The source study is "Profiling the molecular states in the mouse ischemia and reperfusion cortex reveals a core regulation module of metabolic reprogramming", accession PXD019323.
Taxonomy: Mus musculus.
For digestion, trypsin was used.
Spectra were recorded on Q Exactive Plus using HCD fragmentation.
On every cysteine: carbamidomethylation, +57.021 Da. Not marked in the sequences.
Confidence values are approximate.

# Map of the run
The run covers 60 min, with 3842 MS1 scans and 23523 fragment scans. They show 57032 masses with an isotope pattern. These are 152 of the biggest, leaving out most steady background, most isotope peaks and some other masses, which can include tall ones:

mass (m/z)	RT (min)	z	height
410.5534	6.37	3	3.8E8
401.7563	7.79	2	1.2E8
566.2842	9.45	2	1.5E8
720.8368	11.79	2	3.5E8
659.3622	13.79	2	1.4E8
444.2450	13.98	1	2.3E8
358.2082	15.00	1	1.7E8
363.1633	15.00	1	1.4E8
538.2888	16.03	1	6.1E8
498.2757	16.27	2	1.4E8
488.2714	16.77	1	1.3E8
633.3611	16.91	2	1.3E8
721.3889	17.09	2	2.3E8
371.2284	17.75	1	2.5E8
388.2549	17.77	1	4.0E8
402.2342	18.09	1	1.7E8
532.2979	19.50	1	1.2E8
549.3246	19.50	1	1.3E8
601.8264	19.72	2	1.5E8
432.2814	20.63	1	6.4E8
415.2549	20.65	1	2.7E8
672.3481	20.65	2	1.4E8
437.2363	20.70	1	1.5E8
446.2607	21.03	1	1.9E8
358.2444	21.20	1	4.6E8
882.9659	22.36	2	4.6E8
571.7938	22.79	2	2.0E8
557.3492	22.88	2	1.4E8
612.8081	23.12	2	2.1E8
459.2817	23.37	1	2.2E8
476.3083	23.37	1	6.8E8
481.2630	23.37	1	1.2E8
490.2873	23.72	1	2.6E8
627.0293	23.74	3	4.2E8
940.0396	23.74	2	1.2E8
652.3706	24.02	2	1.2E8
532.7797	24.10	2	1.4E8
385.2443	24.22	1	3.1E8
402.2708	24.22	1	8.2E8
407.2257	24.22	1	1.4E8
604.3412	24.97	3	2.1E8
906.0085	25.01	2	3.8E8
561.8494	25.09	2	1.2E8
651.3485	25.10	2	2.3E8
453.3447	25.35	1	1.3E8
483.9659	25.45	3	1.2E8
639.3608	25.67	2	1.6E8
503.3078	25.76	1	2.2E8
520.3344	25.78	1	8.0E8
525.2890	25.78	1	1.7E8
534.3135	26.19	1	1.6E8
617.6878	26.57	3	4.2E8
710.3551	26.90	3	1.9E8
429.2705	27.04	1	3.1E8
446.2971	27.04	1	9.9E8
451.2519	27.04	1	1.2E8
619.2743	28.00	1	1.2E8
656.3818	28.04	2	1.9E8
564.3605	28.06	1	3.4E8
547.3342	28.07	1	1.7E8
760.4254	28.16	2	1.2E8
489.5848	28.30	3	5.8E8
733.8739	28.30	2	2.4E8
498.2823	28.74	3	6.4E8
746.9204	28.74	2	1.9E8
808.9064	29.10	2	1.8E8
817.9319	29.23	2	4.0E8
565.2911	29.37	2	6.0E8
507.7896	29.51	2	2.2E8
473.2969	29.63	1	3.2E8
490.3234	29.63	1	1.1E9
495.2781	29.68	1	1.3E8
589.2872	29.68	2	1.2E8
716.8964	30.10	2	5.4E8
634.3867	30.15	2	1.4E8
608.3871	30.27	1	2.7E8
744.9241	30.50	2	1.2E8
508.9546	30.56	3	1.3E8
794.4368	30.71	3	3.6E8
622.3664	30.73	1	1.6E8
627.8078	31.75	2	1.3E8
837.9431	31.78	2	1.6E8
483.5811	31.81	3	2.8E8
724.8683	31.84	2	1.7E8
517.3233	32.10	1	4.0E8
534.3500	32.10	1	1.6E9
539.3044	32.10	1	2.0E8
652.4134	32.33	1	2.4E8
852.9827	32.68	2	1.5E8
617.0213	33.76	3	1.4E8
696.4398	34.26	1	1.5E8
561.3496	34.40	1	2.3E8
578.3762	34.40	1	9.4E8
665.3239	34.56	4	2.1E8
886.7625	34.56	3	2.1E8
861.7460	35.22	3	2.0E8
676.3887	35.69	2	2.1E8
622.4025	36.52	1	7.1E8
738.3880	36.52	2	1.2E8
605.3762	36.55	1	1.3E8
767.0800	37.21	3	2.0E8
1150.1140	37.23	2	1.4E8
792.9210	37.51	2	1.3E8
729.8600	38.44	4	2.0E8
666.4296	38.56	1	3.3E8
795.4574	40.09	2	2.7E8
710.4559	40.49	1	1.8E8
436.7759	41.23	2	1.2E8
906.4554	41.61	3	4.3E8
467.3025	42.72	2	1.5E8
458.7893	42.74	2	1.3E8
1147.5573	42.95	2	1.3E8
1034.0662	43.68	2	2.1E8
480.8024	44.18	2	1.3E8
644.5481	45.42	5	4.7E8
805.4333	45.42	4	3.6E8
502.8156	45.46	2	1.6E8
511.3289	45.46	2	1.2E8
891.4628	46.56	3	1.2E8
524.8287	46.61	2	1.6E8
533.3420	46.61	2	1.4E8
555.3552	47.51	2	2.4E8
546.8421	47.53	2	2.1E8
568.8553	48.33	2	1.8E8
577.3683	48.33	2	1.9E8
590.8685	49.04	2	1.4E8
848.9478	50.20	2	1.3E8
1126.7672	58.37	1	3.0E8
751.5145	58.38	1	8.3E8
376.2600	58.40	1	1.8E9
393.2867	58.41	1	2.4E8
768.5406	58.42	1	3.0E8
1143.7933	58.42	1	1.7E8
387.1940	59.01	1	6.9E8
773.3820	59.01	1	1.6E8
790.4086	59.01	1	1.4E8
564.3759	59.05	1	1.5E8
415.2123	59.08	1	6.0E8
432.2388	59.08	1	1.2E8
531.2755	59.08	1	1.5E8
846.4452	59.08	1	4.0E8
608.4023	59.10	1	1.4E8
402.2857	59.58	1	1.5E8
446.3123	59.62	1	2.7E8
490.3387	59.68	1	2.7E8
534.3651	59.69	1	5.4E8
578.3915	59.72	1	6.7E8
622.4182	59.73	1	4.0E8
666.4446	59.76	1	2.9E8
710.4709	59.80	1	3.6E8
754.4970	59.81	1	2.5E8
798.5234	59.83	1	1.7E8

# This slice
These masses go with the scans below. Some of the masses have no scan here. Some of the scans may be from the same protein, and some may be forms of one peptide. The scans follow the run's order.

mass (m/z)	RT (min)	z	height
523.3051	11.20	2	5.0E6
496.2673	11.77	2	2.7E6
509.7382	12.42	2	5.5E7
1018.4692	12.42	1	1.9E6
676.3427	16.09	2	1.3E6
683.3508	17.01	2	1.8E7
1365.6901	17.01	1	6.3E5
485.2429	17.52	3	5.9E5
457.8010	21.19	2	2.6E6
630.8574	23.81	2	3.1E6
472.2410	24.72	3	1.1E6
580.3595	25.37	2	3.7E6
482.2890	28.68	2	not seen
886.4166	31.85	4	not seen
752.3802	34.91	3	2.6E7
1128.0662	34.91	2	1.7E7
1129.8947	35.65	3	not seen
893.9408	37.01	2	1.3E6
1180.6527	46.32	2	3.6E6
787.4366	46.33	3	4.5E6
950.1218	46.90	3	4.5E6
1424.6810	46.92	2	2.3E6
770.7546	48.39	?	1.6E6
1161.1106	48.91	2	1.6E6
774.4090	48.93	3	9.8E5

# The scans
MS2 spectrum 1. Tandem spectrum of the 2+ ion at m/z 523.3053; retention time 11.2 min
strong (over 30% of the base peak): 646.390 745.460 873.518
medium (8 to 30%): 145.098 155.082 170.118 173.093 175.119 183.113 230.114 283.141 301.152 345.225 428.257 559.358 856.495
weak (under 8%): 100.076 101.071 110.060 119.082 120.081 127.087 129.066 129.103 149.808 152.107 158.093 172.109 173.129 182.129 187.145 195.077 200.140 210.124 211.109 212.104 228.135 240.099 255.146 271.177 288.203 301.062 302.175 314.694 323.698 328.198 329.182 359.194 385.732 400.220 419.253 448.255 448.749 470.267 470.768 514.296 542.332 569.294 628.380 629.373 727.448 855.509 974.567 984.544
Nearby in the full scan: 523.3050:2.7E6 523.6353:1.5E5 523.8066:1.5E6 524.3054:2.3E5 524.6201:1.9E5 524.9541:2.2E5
Best match: ATQVSK(hib)GIR, high
Protein: Gelsolin (Gsn, P13020)
Ions assigned: 101.071 -> imm Q, 145.098 -> a2, 155.082 -> b2-H2O, 158.093 -> y1-NH3, 173.093 -> b2, 175.119 -> y1, 200.140 -> int. QV-CO, 212.104 -> int. TQ-H2O, 228.135 -> int. QV, 230.114 -> int. TQ, 271.177 -> y2-NH3, 283.141 -> b3-H2O, 288.203 -> y2, 301.152 -> b3, 314.694 -> y5-H2O++, 323.698 -> y5++, 328.198 -> y3-NH3, 329.182 -> int. TQV, 345.225 -> y3, 359.194 -> int. SK(hib)G, 400.220 -> b4, 428.257 -> y7-H2O++, 514.296 -> parent-H2O++, 542.332 -> y4-NH3, 559.358 -> y4, 628.380 -> y5-H2O, 646.390 -> y5, 727.448 -> y6-H2O, 745.460 -> y6, 855.509 -> y7-H2O, 856.495 -> y7-NH3, 873.518 -> y7, 974.567 -> y8

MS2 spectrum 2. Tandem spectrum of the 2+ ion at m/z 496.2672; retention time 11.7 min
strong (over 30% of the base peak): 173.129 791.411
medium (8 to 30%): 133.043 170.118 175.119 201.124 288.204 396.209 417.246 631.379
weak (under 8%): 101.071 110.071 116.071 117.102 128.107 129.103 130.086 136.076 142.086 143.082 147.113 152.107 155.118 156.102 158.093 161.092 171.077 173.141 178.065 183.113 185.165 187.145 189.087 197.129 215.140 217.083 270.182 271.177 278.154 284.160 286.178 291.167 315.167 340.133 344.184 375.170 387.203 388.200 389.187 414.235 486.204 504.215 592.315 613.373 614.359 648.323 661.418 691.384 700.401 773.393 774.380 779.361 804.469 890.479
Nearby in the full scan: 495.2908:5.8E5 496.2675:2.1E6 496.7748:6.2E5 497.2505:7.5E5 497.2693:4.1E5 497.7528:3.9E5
Best match: TVCK(hib)EIR, high
Protein: Clusterin (Clu, Q06890)
Ions assigned: 133.043 -> imm C(cam), 158.093 -> y1-NH3, 173.129 -> a2, 175.119 -> y1, 183.113 -> b2-H2O, 201.124 -> b2, 271.177 -> y2-NH3, 288.204 -> y2, 344.184 -> int. K(hib)E, 375.170 -> int. CK(hib), 387.203 -> y5-H2O++, 396.209 -> y5++, 417.246 -> y3, 486.204 -> int. CK(hib)E-H2O, 504.215 -> int. CK(hib)E, 613.373 -> y4-H2O, 631.379 -> y4, 773.393 -> y5-H2O, 774.380 -> y5-NH3, 791.411 -> y5, 890.479 -> y6

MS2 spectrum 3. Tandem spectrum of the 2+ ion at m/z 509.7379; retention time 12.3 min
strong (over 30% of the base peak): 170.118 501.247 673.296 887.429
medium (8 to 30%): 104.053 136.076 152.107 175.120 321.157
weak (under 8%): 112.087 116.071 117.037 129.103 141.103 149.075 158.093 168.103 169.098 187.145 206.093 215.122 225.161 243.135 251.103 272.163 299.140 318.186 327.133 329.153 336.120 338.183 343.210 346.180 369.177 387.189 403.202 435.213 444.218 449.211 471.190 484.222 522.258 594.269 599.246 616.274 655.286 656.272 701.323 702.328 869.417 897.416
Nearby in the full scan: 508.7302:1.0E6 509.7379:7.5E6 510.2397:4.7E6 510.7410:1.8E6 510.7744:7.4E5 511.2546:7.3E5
Best match: MK(hib)GDYYR, high
Protein: 14-3-3 protein zeta/delta (Ywhaz, P63101) (or a close relative)
Ions assigned: 104.053 -> imm M, 112.087 -> imm R-NH3, 136.076 -> imm Y, 158.093 -> y1-NH3, 175.120 -> y1, 251.103 -> b4-NH3++, 272.163 -> int. K(hib)G, 299.140 -> int. YY-CO, 318.186 -> a2, 321.157 -> y2-NH3, 327.133 -> int. YY, 329.153 -> b2-NH3, 336.120 -> int. GDY, 338.183 -> y2, 346.180 -> b2, 387.189 -> int. K(hib)GD, 403.202 -> b3, 435.213 -> y6-H2O++, 444.218 -> y6++, 484.222 -> y3-NH3, 501.247 -> y3, 599.246 -> y4-NH3, 616.274 -> y4, 655.286 -> y5-H2O, 656.272 -> y5-NH3, 673.296 -> y5, 869.417 -> y6-H2O, 887.429 -> y6

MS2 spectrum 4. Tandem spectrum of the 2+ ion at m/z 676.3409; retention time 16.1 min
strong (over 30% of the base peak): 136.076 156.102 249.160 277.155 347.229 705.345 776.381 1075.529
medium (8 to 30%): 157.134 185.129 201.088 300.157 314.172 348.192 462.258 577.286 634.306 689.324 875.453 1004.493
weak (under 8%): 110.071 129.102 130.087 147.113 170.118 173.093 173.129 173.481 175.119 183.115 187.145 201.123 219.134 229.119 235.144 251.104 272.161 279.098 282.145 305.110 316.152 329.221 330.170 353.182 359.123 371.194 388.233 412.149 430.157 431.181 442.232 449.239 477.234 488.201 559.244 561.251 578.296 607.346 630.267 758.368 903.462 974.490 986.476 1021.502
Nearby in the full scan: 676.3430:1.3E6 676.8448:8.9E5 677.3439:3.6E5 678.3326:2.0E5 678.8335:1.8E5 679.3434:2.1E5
Best match: YLAEVAAGDDK(lac)K, high
Protein: 14-3-3 protein zeta/delta (Ywhaz, P63101)
Ions assigned: 129.102 -> y1-H2O, 130.087 -> y1-NH3, 136.076 -> imm Y, 147.113 -> y1, 157.134 -> int. LA-CO, 173.093 -> int. AE-CO, 185.129 -> int. LA, 201.088 -> int. AE, 201.123 -> int. EV-CO, 229.119 -> int. EV, 249.160 -> a2, 277.155 -> b2, 282.145 -> int. AEV-H2O, 300.157 -> int. AEV, 314.172 -> int. LAE, 316.152 -> int. DK(lac), 329.221 -> y2-H2O, 347.229 -> y2, 348.192 -> b3, 359.123 -> int. AGDD, 371.194 -> int. AEVA, 431.181 -> int. DDK(lac), 449.239 -> a4, 462.258 -> y3, 477.234 -> b4, 488.201 -> int. GDDK(lac), 577.286 -> y4, 634.306 -> y5, 705.345 -> y6, 758.368 -> y7-H2O, 776.381 -> y7, 875.453 -> y8, 986.476 -> y9-H2O, 1004.493 -> y9, 1075.529 -> y10

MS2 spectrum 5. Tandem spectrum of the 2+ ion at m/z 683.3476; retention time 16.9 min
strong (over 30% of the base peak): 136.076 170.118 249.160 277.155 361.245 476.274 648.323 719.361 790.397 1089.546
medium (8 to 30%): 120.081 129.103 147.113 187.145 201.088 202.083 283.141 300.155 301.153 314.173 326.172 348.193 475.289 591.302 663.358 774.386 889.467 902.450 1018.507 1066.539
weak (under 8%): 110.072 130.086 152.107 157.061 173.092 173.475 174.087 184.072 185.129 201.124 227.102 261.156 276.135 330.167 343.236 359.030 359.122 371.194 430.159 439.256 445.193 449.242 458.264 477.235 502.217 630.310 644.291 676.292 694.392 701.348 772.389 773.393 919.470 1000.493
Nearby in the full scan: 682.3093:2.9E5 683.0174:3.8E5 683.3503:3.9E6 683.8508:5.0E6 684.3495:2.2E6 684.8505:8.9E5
Against scan 4, this peptide measures about 14.01 Da heavier. Shared peaks include scan 4's b2, b3, b4 and y1. Moved by the same mass: that scan's y2 to 361.245, y3 to 476.274, y4 to 591.302, y5 to 648.323, y6 to 719.361.
Best match: YLAEVAAGDDK(hib)K, high
Protein: 14-3-3 protein zeta/delta (Ywhaz, P63101)
Ions assigned: 129.103 -> y1-H2O, 130.086 -> y1-NH3, 136.076 -> imm Y, 147.113 -> y1, 173.092 -> int. AE-CO, 185.129 -> int. LA, 201.088 -> int. AE, 249.160 -> a2, 277.155 -> b2, 300.155 -> int. AEV, 314.173 -> int. LAE, 330.167 -> int. DK(hib), 343.236 -> y2-H2O, 348.193 -> b3, 359.122 -> int. AGDD, 361.245 -> y2, 371.194 -> int. AEVA, 445.193 -> int. DDK(hib), 449.242 -> a4, 458.264 -> y3-H2O, 476.274 -> y3, 477.235 -> b4, 502.217 -> int. GDDK(hib), 591.302 -> y4, 630.310 -> y5-H2O, 648.323 -> y5, 701.348 -> y6-H2O, 719.361 -> y6, 772.389 -> y7-H2O, 790.397 -> y7, 889.467 -> y8, 1000.493 -> y9-H2O, 1018.507 -> y9, 1089.546 -> y10

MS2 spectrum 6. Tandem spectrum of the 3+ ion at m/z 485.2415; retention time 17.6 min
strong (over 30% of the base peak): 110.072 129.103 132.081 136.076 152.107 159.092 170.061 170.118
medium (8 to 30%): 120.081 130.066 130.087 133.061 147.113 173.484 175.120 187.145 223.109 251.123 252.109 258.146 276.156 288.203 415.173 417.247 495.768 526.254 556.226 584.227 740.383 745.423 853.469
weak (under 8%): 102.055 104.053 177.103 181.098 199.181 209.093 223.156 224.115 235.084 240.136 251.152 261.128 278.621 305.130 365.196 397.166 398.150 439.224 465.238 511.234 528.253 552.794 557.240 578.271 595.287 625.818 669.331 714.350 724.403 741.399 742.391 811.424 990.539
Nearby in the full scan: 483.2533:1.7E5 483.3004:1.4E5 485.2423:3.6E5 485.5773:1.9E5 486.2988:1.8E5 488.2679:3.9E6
Best match: WYNHIK(hib)SYEK, high
Protein: Elongation factor 1-beta (Eef1b, O70251)
Ions assigned: 102.055 -> imm E, 110.072 -> imm H, 129.103 -> y1-H2O, 130.066 -> y2-NH3++, 130.087 -> y1-NH3, 136.076 -> imm Y, 147.113 -> y1, 159.092 -> imm W, 258.146 -> y2-H2O, 276.156 -> y2, 365.196 -> int. NHI, 415.173 -> int. YNH, 439.224 -> y3, 465.238 -> int. K(hib)SY, 495.768 -> y7++, 526.254 -> y4, 552.794 -> y8++, 584.227 -> b4-NH3, 625.818 -> y9-NH3++, 740.383 -> y5, 853.469 -> y6, 990.539 -> y7

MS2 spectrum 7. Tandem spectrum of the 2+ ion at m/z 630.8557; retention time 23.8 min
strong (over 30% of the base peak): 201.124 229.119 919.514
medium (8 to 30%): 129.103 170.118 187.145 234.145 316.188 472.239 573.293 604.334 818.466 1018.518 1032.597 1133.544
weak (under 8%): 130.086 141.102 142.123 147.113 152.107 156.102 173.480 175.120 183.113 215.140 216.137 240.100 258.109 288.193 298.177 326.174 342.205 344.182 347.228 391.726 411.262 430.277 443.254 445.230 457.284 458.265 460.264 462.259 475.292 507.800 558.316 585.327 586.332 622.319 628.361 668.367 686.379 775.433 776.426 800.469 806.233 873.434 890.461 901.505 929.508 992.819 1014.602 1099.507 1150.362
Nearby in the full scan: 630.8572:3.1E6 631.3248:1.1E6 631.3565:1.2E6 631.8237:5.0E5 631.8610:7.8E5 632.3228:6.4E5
Best match: DILTK(hib)EQISK, high
Protein: Prenylcysteine oxidase 1 (Pcyox1, Q9CQF9)
Ions assigned: 129.103 -> y1-H2O, 130.086 -> y1-NH3, 147.113 -> y1, 187.145 -> int. LT-CO, 201.124 -> a2, 215.140 -> int. LT, 216.137 -> y2-H2O, 229.119 -> b2, 234.145 -> y2, 240.100 -> int. EQ-H2O, 258.109 -> int. EQ, 288.193 -> int. TK(hib)-CO, 298.177 -> int. TK(hib)-H2O, 316.188 -> int. TK(hib), 326.174 -> int. K(hib)E-H2O, 342.205 -> b3, 344.182 -> int. K(hib)E, 347.228 -> y3, 443.254 -> b4, 445.230 -> int. TK(hib)E, 457.284 -> y4-H2O, 458.265 -> y4-NH3, 460.264 -> y7++, 472.239 -> int. K(hib)EQ, 475.292 -> y4, 507.800 -> y8-H2O++, 558.316 -> int. LTK(hib)E, 573.293 -> int. TK(hib)EQ, 585.327 -> int. K(hib)EQI, 586.332 -> y5-H2O, 604.334 -> y5, 800.469 -> y6-H2O, 818.466 -> y6, 901.505 -> y7-H2O, 919.514 -> y7, 1014.602 -> y8-H2O, 1032.597 -> y8

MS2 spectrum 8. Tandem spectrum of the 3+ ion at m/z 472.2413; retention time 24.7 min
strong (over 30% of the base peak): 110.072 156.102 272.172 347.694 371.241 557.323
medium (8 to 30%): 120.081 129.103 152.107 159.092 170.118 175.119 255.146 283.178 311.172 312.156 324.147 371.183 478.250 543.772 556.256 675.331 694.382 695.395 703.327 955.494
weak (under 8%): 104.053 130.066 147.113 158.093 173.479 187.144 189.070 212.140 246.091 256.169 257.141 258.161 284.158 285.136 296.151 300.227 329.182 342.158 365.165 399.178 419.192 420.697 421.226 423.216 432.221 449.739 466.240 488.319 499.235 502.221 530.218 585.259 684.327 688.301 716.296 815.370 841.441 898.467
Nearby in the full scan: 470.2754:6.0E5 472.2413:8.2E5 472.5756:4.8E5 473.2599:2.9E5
Best match: QK(lac)MGGFHWVPR, high
Protein: Transcription elongation factor A protein-like 3 (Tceal3, Q8R0A5) (or a close relative)
Ions assigned: 104.053 -> imm M, 110.072 -> imm H, 120.081 -> imm F, 158.093 -> y1-NH3, 159.092 -> imm W, 175.119 -> y1, 189.070 -> int. MG, 246.091 -> int. MGG, 255.146 -> y2-NH3, 257.141 -> int. FH-CO, 272.172 -> y2, 285.136 -> int. FH, 296.151 -> int. HW-CO, 311.172 -> b2-H2O, 312.156 -> b2-NH3, 324.147 -> int. HW, 329.182 -> b2, 342.158 -> int. GFH, 347.694 -> y5++, 371.241 -> y3, 399.178 -> int. GGFH, 420.697 -> b7-H2O++, 421.226 -> y6++, 423.216 -> int. HWV, 449.739 -> y7++, 466.240 -> parent-H2O+++, 478.250 -> y8++, 499.235 -> b4-H2O, 543.772 -> y9++, 556.256 -> b5-H2O, 557.323 -> y4, 694.382 -> y5, 703.327 -> b6-H2O, 841.441 -> y6, 898.467 -> y7, 955.494 -> y8

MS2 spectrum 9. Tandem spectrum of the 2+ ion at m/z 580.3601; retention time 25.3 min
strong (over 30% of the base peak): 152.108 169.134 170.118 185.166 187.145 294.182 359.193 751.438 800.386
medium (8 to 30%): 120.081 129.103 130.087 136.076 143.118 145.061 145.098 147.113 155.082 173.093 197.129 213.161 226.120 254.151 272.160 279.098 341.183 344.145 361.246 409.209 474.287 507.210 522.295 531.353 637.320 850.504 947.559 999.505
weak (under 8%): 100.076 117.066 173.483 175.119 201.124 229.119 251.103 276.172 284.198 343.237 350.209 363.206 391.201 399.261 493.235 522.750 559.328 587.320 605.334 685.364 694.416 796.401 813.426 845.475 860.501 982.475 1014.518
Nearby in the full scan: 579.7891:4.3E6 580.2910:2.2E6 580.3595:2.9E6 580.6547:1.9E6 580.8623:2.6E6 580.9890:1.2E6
Best match: LVPVGYGIK(hib)K, high
Protein: Elongation factor 1-beta (Eef1b, O70251)
Ions assigned: 129.103 -> y1-H2O, 130.087 -> y1-NH3, 136.076 -> imm Y, 147.113 -> y1, 185.166 -> a2, 213.161 -> b2, 254.151 -> int. PVG, 343.237 -> y2-H2O, 361.246 -> y2, 391.201 -> int. GYGI, 474.287 -> y8++, 531.353 -> y4, 587.320 -> int. PVGYGI, 694.416 -> y5, 751.438 -> y6, 850.504 -> y7, 947.559 -> y8

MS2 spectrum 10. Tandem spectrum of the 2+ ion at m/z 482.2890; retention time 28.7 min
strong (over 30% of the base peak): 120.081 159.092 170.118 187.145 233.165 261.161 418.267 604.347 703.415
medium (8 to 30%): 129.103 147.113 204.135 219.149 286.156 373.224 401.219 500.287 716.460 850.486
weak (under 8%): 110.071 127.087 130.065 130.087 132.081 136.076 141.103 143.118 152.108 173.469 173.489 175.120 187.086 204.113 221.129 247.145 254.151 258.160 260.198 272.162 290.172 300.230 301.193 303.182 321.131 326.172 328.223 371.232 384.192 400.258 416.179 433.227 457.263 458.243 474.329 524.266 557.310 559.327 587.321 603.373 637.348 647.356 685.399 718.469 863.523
Best match: IFVWK(hib)GK, high
Protein: Gelsolin (Gsn, P13020) (or a close relative)
Ions assigned: 120.081 -> imm F, 129.103 -> y1-H2O, 130.087 -> y1-NH3, 147.113 -> y1, 159.092 -> imm W, 204.135 -> y2, 219.149 -> int. FV-CO, 233.165 -> a2, 247.145 -> int. FV, 258.160 -> int. VW-CO, 261.161 -> b2, 272.162 -> int. K(hib)G, 286.156 -> int. VW, 373.224 -> int. WK(hib)-CO, 400.258 -> y3-H2O, 401.219 -> int. WK(hib), 418.267 -> y3, 433.227 -> int. FVW, 458.243 -> int. WK(hib)G, 500.287 -> int. VWK(hib), 557.310 -> int. VWK(hib)G, 587.321 -> y4-NH3, 604.347 -> y4, 647.356 -> int. FVWK(hib), 703.415 -> y5, 850.486 -> y6

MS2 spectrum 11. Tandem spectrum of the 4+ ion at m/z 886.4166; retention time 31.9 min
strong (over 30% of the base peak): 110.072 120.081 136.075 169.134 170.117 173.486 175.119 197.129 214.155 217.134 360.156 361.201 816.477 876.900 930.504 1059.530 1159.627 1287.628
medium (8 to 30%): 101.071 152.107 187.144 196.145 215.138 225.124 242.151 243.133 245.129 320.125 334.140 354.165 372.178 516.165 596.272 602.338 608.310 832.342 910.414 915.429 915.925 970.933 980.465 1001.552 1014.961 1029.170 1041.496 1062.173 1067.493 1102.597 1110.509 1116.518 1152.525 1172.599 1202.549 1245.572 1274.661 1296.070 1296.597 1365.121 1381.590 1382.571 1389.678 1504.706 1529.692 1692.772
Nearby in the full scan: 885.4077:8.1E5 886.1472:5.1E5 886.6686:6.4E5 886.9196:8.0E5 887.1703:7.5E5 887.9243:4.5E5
Best match: VPFDAATLHTSTAMAAQHGMDDDGTGQK(hib)QIWR, high
Protein: Gelsolin (Gsn, P13020)
Ions assigned: 101.071 -> imm Q, 110.072 -> imm H, 120.081 -> imm F, 169.134 -> a2, 175.119 -> y1, 197.129 -> b2, 334.140 -> int. FDA, 360.156 -> int. PFD, 361.201 -> y2, 602.338 -> y4, 816.477 -> y5, 915.429 -> y15++, 915.925 -> y15++ 13C, 970.933 -> y16-NH3++, 1001.552 -> y7, 1014.961 -> y17++, 1041.496 -> y18-H2O++, 1102.597 -> y8, 1159.627 -> y9, 1245.572 -> y22++, 1274.661 -> y10, 1296.070 -> y23++, 1389.678 -> y11, 1504.706 -> y12, 1692.772 -> y14

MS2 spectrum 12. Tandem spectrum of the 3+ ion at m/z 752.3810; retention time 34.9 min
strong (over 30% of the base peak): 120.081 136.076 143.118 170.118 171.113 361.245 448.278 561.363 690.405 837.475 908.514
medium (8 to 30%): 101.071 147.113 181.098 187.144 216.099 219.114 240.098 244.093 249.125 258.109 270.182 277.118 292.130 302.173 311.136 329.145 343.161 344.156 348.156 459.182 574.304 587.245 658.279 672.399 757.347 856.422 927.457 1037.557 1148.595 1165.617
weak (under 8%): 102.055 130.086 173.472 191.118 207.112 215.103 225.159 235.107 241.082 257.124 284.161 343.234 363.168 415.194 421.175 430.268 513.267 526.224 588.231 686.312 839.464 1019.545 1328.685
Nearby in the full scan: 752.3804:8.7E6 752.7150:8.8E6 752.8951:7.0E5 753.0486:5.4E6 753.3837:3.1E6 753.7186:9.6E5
Best match: GIVDQSQQAYQEAFEISK(hib)K, high
Protein: 14-3-3 protein zeta/delta (Ywhaz, P63101)
Ions assigned: 101.071 -> imm Q, 102.055 -> imm E, 120.081 -> imm F, 130.086 -> y1-NH3, 136.076 -> imm Y, 143.118 -> a2, 147.113 -> y1, 171.113 -> b2, 191.118 -> int. AF-CO, 207.112 -> int. AY-CO, 215.103 -> int. VD, 216.099 -> int. QS, 219.114 -> int. AF, 235.107 -> int. AY, 240.098 -> int. QE-H2O, 244.093 -> int. DQ, 249.125 -> int. FE-CO, 257.124 -> int. QQ, 258.109 -> int. QE, 270.182 -> b3, 277.118 -> int. FE, 284.161 -> int. SK(hib)-H2O, 292.130 -> int. YQ, 302.173 -> int. SK(hib), 311.136 -> int. QEA-H2O, 329.145 -> int. QEA, 343.161 -> int. VDQ, 343.234 -> y2-H2O, 344.156 -> int. QSQ, 348.156 -> int. EAF, 361.245 -> y2, 363.168 -> int. QAY, 415.194 -> int. SQQA, 421.175 -> int. YQE, 430.268 -> y3-H2O, 448.278 -> y3, 459.182 -> int. DQSQ, 513.267 -> b5, 561.363 -> y4, 574.304 -> y9-H2O++, 672.399 -> y5-H2O, 690.405 -> y5, 837.475 -> y6, 856.422 -> b8, 908.514 -> y7, 927.457 -> b9, 1019.545 -> y8-H2O, 1037.557 -> y8, 1148.595 -> y9-NH3, 1165.617 -> y9, 1328.685 -> y10

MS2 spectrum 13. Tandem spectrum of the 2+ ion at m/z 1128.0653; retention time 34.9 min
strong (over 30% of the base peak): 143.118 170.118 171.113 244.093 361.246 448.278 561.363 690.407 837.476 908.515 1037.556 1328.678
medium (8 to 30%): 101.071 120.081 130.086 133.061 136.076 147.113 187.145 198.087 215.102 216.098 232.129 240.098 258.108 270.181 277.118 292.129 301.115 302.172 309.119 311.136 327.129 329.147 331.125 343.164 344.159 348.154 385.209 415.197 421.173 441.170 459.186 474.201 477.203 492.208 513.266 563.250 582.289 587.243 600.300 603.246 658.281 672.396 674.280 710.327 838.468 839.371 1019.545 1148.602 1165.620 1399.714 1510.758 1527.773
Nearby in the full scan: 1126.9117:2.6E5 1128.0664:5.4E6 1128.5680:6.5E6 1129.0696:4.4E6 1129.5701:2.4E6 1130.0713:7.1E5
Same neutral mass as scan 12, in a different charge state and at about the same time. The peaks in common include that scan's y3, y4, y5, y6, y7, y8, y9 and y10.
Best match: GIVDQSQQAYQEAFEISK(hib)K, high
Protein: 14-3-3 protein zeta/delta (Ywhaz, P63101)
Ions assigned: 101.071 -> imm Q, 120.081 -> imm F, 130.086 -> y1-NH3, 136.076 -> imm Y, 143.118 -> a2, 147.113 -> y1, 171.113 -> b2, 198.087 -> int. QS-H2O, 215.102 -> int. VD, 216.098 -> int. QS, 240.098 -> int. QE-H2O, 244.093 -> int. DQ, 258.108 -> int. QE, 270.181 -> b3, 277.118 -> int. FE, 292.129 -> int. YQ, 302.172 -> int. SK(hib), 311.136 -> int. QEA-H2O, 329.147 -> int. QEA, 331.125 -> int. DQS, 343.164 -> int. VDQ, 344.159 -> int. QSQ, 348.154 -> int. EAF, 361.246 -> y2, 385.209 -> b4, 415.197 -> int. SQQA, 421.173 -> int. YQE, 448.278 -> y3, 459.186 -> int. DQSQ, 477.203 -> int. EAFE, 492.208 -> int. AYQE, 513.266 -> b5, 561.363 -> y4, 582.289 -> b6-H2O, 600.300 -> b6, 672.396 -> y5-H2O, 690.407 -> y5, 837.476 -> y6, 908.515 -> y7, 1019.545 -> y8-H2O, 1037.556 -> y8, 1165.620 -> y9, 1328.678 -> y10, 1399.714 -> y11, 1510.758 -> y12-NH3, 1527.773 -> y12

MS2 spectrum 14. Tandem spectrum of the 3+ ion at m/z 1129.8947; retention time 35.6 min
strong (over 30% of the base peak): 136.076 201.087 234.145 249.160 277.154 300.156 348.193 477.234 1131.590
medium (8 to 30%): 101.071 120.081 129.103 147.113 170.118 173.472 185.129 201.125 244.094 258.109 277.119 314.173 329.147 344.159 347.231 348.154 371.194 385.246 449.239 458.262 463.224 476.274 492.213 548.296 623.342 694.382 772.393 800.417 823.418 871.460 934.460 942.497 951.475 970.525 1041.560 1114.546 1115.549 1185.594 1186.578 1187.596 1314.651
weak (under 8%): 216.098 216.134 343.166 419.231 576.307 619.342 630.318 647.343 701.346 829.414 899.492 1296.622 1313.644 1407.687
Best match: YLAEVAAGDDK(hib)KGIVDQSQQAYQEAFEISK, low / YLAEVAAGDDKK(hib)GIVDQSQQAYQEAFEISK, low
The site of the modification is ambiguous.
Protein: 14-3-3 protein zeta/delta (Ywhaz, P63101)
Ions assigned under the best match: 101.071 -> imm Q, 120.081 -> imm F, 129.103 -> y1-H2O, 136.076 -> imm Y, 147.113 -> y1, 185.129 -> int. LA, 201.087 -> int. AE, 201.125 -> int. IS, 216.098 -> int. QS, 216.134 -> y2-H2O, 234.145 -> y2, 244.094 -> int. DQ, 249.160 -> a2, 258.109 -> int. QE, 277.119 -> int. FE, 277.154 -> b2, 300.156 -> int. AEV, 314.173 -> int. LAE, 329.147 -> int. QEA, 344.159 -> int. QSQ, 347.231 -> y3, 348.193 -> b3, 371.194 -> int. AEVA, 449.239 -> a4, 458.262 -> y4-H2O, 476.274 -> y4, 477.234 -> b4, 492.213 -> int. AYQE, 576.307 -> b5, 623.342 -> y5, 647.343 -> b6, 694.382 -> y6, 800.417 -> b15-NH3++, 823.418 -> y7, 934.460 -> y8-NH3, 951.475 -> y8, 1114.546 -> y9, 1115.549 -> y9 13C, 1185.594 -> y10, 1296.622 -> y11-NH3, 1313.644 -> y11

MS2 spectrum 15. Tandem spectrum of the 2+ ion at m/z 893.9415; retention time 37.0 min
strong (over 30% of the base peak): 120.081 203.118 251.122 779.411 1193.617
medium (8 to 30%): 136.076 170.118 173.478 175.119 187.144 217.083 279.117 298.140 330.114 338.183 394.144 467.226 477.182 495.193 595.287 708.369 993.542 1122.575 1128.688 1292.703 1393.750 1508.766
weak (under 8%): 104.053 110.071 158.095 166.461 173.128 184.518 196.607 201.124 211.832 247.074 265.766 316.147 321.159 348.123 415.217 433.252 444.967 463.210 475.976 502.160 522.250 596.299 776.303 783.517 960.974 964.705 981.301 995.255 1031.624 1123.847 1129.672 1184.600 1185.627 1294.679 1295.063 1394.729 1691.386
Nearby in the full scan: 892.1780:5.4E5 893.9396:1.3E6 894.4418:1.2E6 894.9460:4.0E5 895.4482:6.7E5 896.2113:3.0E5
Best match: FMDTVAEK(hib)ALQEYR, high
Protein: Clusterin (Clu, Q06890)
Ions assigned: 104.053 -> imm M, 120.081 -> imm F, 136.076 -> imm Y, 158.095 -> y1-NH3, 173.128 -> int. TV-CO, 175.119 -> y1, 201.124 -> int. TV, 217.083 -> int. DT, 247.074 -> int. MD, 251.122 -> a2, 279.117 -> b2, 321.159 -> y2-NH3, 330.114 -> int. MDT-H2O, 338.183 -> y2, 348.123 -> int. MDT, 394.144 -> b3, 415.217 -> int. AEK(hib), 467.226 -> y3, 477.182 -> b4-H2O, 495.193 -> b4, 595.287 -> y4, 708.369 -> y5, 779.411 -> y6, 993.542 -> y7, 1122.575 -> y8, 1193.617 -> y9, 1292.703 -> y10, 1393.750 -> y11, 1508.766 -> y12

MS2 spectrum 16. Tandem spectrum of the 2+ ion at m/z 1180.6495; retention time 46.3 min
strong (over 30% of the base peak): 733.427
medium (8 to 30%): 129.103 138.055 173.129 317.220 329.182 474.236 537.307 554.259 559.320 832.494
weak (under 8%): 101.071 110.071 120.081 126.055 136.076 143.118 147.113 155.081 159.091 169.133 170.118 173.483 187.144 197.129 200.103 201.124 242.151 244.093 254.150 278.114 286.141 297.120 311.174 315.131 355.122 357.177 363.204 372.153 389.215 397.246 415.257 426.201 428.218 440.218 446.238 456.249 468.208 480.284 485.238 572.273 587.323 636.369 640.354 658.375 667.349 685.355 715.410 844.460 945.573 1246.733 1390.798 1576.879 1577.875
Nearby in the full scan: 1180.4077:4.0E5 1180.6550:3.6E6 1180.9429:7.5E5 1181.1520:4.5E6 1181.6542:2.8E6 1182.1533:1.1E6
Best match: SIQADGLVWGSSK(hib)LVPVGYGIK, high
Protein: Elongation factor 1-beta (Eef1b, O70251)
Ions assigned: 101.071 -> imm Q, 129.103 -> y1-H2O, 136.076 -> imm Y, 147.113 -> y1, 159.091 -> imm W, 169.133 -> int. VP-CO, 173.129 -> a2, 197.129 -> int. VP, 200.103 -> int. QA, 201.124 -> b2, 242.151 -> int. IQ, 244.093 -> int. ADG, 254.150 -> int. PVG, 278.114 -> int. GYG, 286.141 -> int. DGL, 311.174 -> b3-H2O, 315.131 -> int. QAD, 317.220 -> y3, 329.182 -> b3, 357.177 -> int. ADGL, 372.153 -> int. QADG, 397.246 -> int. SK(hib)L-H2O, 415.257 -> int. SK(hib)L, 428.218 -> int. IQAD, 474.236 -> int. PVGYG, 480.284 -> y4, 537.307 -> y5, 554.259 -> b6-H2O, 572.273 -> b6, 587.323 -> int. PVGYGI, 636.369 -> y6, 667.349 -> b7-H2O, 685.355 -> b7, 733.427 -> y7, 832.494 -> y8, 945.573 -> y9, 1246.733 -> y11, 1390.798 -> y13, 1576.879 -> y14, 1577.875 -> y14 13C

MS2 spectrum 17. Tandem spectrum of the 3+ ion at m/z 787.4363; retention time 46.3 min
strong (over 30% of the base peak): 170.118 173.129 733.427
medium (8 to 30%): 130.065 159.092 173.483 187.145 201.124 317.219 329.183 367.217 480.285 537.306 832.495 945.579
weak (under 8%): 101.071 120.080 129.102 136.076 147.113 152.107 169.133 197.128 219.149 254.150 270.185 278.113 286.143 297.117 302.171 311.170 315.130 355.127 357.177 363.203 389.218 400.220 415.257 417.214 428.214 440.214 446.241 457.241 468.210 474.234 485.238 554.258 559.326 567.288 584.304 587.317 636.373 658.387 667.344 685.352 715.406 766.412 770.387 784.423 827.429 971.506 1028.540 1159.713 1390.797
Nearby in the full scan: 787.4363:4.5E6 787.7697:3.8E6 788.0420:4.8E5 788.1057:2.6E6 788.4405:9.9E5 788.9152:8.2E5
The same neutral mass as scan 16, at another charge and at about the same time. Shared peaks include scan 16's y3, y4, y5, y6, y7, y8, y9 and y13.
Best match: SIQADGLVWGSSK(hib)LVPVGYGIK, high
Protein: Elongation factor 1-beta (Eef1b, O70251)
Ions assigned: 101.071 -> imm Q, 129.102 -> y1-H2O, 136.076 -> imm Y, 147.113 -> y1, 159.092 -> imm W, 169.133 -> int. VP-CO, 173.129 -> a2, 197.128 -> int. VP, 201.124 -> b2, 254.150 -> int. PVG, 278.113 -> int. GYG, 286.143 -> int. DGL, 302.171 -> int. SK(hib), 311.170 -> b3-H2O, 315.130 -> int. QAD, 317.219 -> y3, 329.183 -> b3, 357.177 -> int. ADGL, 367.217 -> y7++, 400.220 -> b4, 415.257 -> int. SK(hib)L, 417.214 -> int. PVGY, 428.214 -> int. IQAD, 474.234 -> int. PVGYG, 480.285 -> y4, 537.306 -> y5, 554.258 -> b6-H2O, 587.317 -> int. PVGYGI, 636.373 -> y6, 658.387 -> y12-H2O++, 667.344 -> b7-H2O, 685.352 -> b7, 733.427 -> y7, 766.412 -> b8-H2O, 784.423 -> b8, 832.495 -> y8, 945.579 -> y9, 1159.713 -> y10, 1390.797 -> y13

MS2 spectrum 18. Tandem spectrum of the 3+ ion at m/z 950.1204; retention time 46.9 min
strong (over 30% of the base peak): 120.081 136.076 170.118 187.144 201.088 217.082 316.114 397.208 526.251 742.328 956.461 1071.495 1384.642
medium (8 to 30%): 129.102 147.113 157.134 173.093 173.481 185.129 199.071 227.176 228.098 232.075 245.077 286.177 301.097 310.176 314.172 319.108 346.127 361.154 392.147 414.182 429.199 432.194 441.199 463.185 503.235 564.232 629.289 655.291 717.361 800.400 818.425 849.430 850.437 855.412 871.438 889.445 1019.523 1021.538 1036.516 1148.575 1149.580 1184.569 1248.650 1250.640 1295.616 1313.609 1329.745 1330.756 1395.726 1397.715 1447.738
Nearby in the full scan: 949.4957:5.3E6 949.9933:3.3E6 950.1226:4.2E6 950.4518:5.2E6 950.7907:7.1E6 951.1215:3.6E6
Best match: ACSLAK(hib)TAFDEAIAELDTLSEESYK, high
Protein: 14-3-3 protein zeta/delta (Ywhaz, P63101)
Ions assigned: 120.081 -> imm F, 129.102 -> y1-H2O, 136.076 -> imm Y, 147.113 -> y1, 157.134 -> int. LA-CO, 173.093 -> int. TA, 185.129 -> int. LA, 199.071 -> int. DT-H2O, 201.088 -> int. EA, 217.082 -> int. DT, 232.075 -> b2, 245.077 -> int. DE, 286.177 -> int. AK(hib), 301.097 -> b3-H2O, 310.176 -> y2, 314.172 -> int. EAI, 316.114 -> int. DEA, 319.108 -> b3, 346.127 -> int. SEE, 361.154 -> int. CSL, 392.147 -> int. FDE, 397.208 -> y3, 414.182 -> b4-H2O, 429.199 -> int. DEAI, 432.194 -> b4, 463.185 -> int. AFDE, 526.251 -> y4, 655.291 -> y5, 717.361 -> b6, 742.328 -> y6, 800.400 -> b7-H2O, 855.412 -> y7, 871.438 -> b8-H2O, 889.445 -> b8, 956.461 -> y8, 1036.516 -> b9, 1071.495 -> y9, 1184.569 -> y10, 1313.609 -> y11, 1384.642 -> y12

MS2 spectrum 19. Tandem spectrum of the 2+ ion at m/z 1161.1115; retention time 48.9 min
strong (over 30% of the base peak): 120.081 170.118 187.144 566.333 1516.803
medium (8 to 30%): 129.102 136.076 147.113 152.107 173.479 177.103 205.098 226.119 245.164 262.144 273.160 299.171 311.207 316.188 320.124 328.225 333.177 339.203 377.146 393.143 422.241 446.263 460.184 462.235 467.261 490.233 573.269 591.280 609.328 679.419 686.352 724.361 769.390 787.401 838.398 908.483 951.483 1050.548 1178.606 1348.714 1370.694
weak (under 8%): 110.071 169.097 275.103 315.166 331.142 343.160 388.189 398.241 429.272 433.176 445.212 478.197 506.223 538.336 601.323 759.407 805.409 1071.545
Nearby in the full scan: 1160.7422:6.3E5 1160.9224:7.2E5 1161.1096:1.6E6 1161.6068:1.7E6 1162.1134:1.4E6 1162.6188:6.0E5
Best match: GFGDLK(hib)TPAGLQVLNDYLADK, high
Protein: Elongation factor 1-beta (Eef1b, O70251)
Ions assigned: 120.081 -> imm F, 129.102 -> y1-H2O, 136.076 -> imm Y, 147.113 -> y1, 169.097 -> int. PA, 177.103 -> a2, 205.098 -> b2, 226.119 -> int. PAG, 262.144 -> y2, 299.171 -> int. GLQ, 315.166 -> y3-H2O, 316.188 -> int. K(hib)T, 320.124 -> int. FGD, 328.225 -> int. LK(hib), 333.177 -> y3, 339.203 -> int. PAGL, 343.160 -> int. LND, 377.146 -> b4, 393.143 -> int. NDY, 398.241 -> int. GLQV, 429.272 -> int. LK(hib)T, 446.263 -> y4, 462.235 -> a5, 467.261 -> int. PAGLQ, 490.233 -> b5, 506.223 -> int. LNDY, 566.333 -> int. PAGLQV, 609.328 -> y5, 686.352 -> b6-H2O, 724.361 -> y6, 787.401 -> b7-H2O, 805.409 -> b7, 838.398 -> y7, 951.483 -> y8, 1050.548 -> y9, 1178.606 -> y10, 1348.714 -> y12, 1516.803 -> y14

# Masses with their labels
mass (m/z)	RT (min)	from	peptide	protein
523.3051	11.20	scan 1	ATQVSK(hib)GIR	Gsn
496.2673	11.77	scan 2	TVCK(hib)EIR	Clu
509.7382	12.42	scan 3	MK(hib)GDYYR	Ywhaz (or a close relative)
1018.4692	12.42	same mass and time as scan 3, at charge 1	MK(hib)GDYYR	Ywhaz (or a close relative)
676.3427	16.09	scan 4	YLAEVAAGDDK(lac)K	Ywhaz
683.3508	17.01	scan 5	YLAEVAAGDDK(hib)K	Ywhaz
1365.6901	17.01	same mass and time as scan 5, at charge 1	YLAEVAAGDDK(hib)K	Ywhaz
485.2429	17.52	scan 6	WYNHIK(hib)SYEK	Eef1b
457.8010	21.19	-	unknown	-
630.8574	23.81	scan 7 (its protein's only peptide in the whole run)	DILTK(hib)EQISK	Pcyox1 (rests on one peptide)
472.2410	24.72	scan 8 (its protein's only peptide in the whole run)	QK(lac)MGGFHWVPR	Tceal3 (or a close relative) (rests on one peptide)
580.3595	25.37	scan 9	LVPVGYGIK(hib)K	Eef1b
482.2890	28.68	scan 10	IFVWK(hib)GK	Gsn (or a close relative)
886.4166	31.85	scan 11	VPFDAATLHTSTAMAAQHGMDDDGTGQK(hib)QIWR	Gsn
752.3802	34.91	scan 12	GIVDQSQQAYQEAFEISK(hib)K	Ywhaz
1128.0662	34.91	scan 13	GIVDQSQQAYQEAFEISK(hib)K	Ywhaz
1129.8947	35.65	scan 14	YLAEVAAGDDK(hib)KGIVDQSQQAYQEAFEISK (site uncertain)	Ywhaz
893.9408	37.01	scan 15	FMDTVAEK(hib)ALQEYR	Clu
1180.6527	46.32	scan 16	SIQADGLVWGSSK(hib)LVPVGYGIK	Eef1b
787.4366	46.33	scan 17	SIQADGLVWGSSK(hib)LVPVGYGIK	Eef1b
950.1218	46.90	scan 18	ACSLAK(hib)TAFDEAIAELDTLSEESYK	Ywhaz
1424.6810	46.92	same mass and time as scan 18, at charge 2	ACSLAK(hib)TAFDEAIAELDTLSEESYK	Ywhaz
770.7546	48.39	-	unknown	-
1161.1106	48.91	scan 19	GFGDLK(hib)TPAGLQVLNDYLADK	Eef1b
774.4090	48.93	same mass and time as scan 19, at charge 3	GFGDLK(hib)TPAGLQVLNDYLADK	Eef1b

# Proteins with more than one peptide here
- Scans 1, 10 and 11: 3 peptides of Gelsolin (Gsn, P13020). These scans cover residues 238-246, 340-346 and 418-449 of its 780 residues. 1 of the peptides could also come from a close relative.
- Scans 2 and 15: 2 peptides of Clusterin (Clu, Q06890). These scans cover residues 282-288 and 429-442 of its 448 residues.
- Scans 3, 4, 5, 12, 13, 14 and 18: 5 peptides of 14-3-3 protein zeta/delta (Ywhaz, P63101). These scans cover residues 121-158 and 188-212 of its 245 residues. 1 of the peptides could also come from a close relative.
- Scans 6, 9, 16, 17 and 19: 4 peptides of Elongation factor 1-beta (Eef1b, O70251). These scans cover residues 2-22, 55-64 and 164-186 of its 225 residues.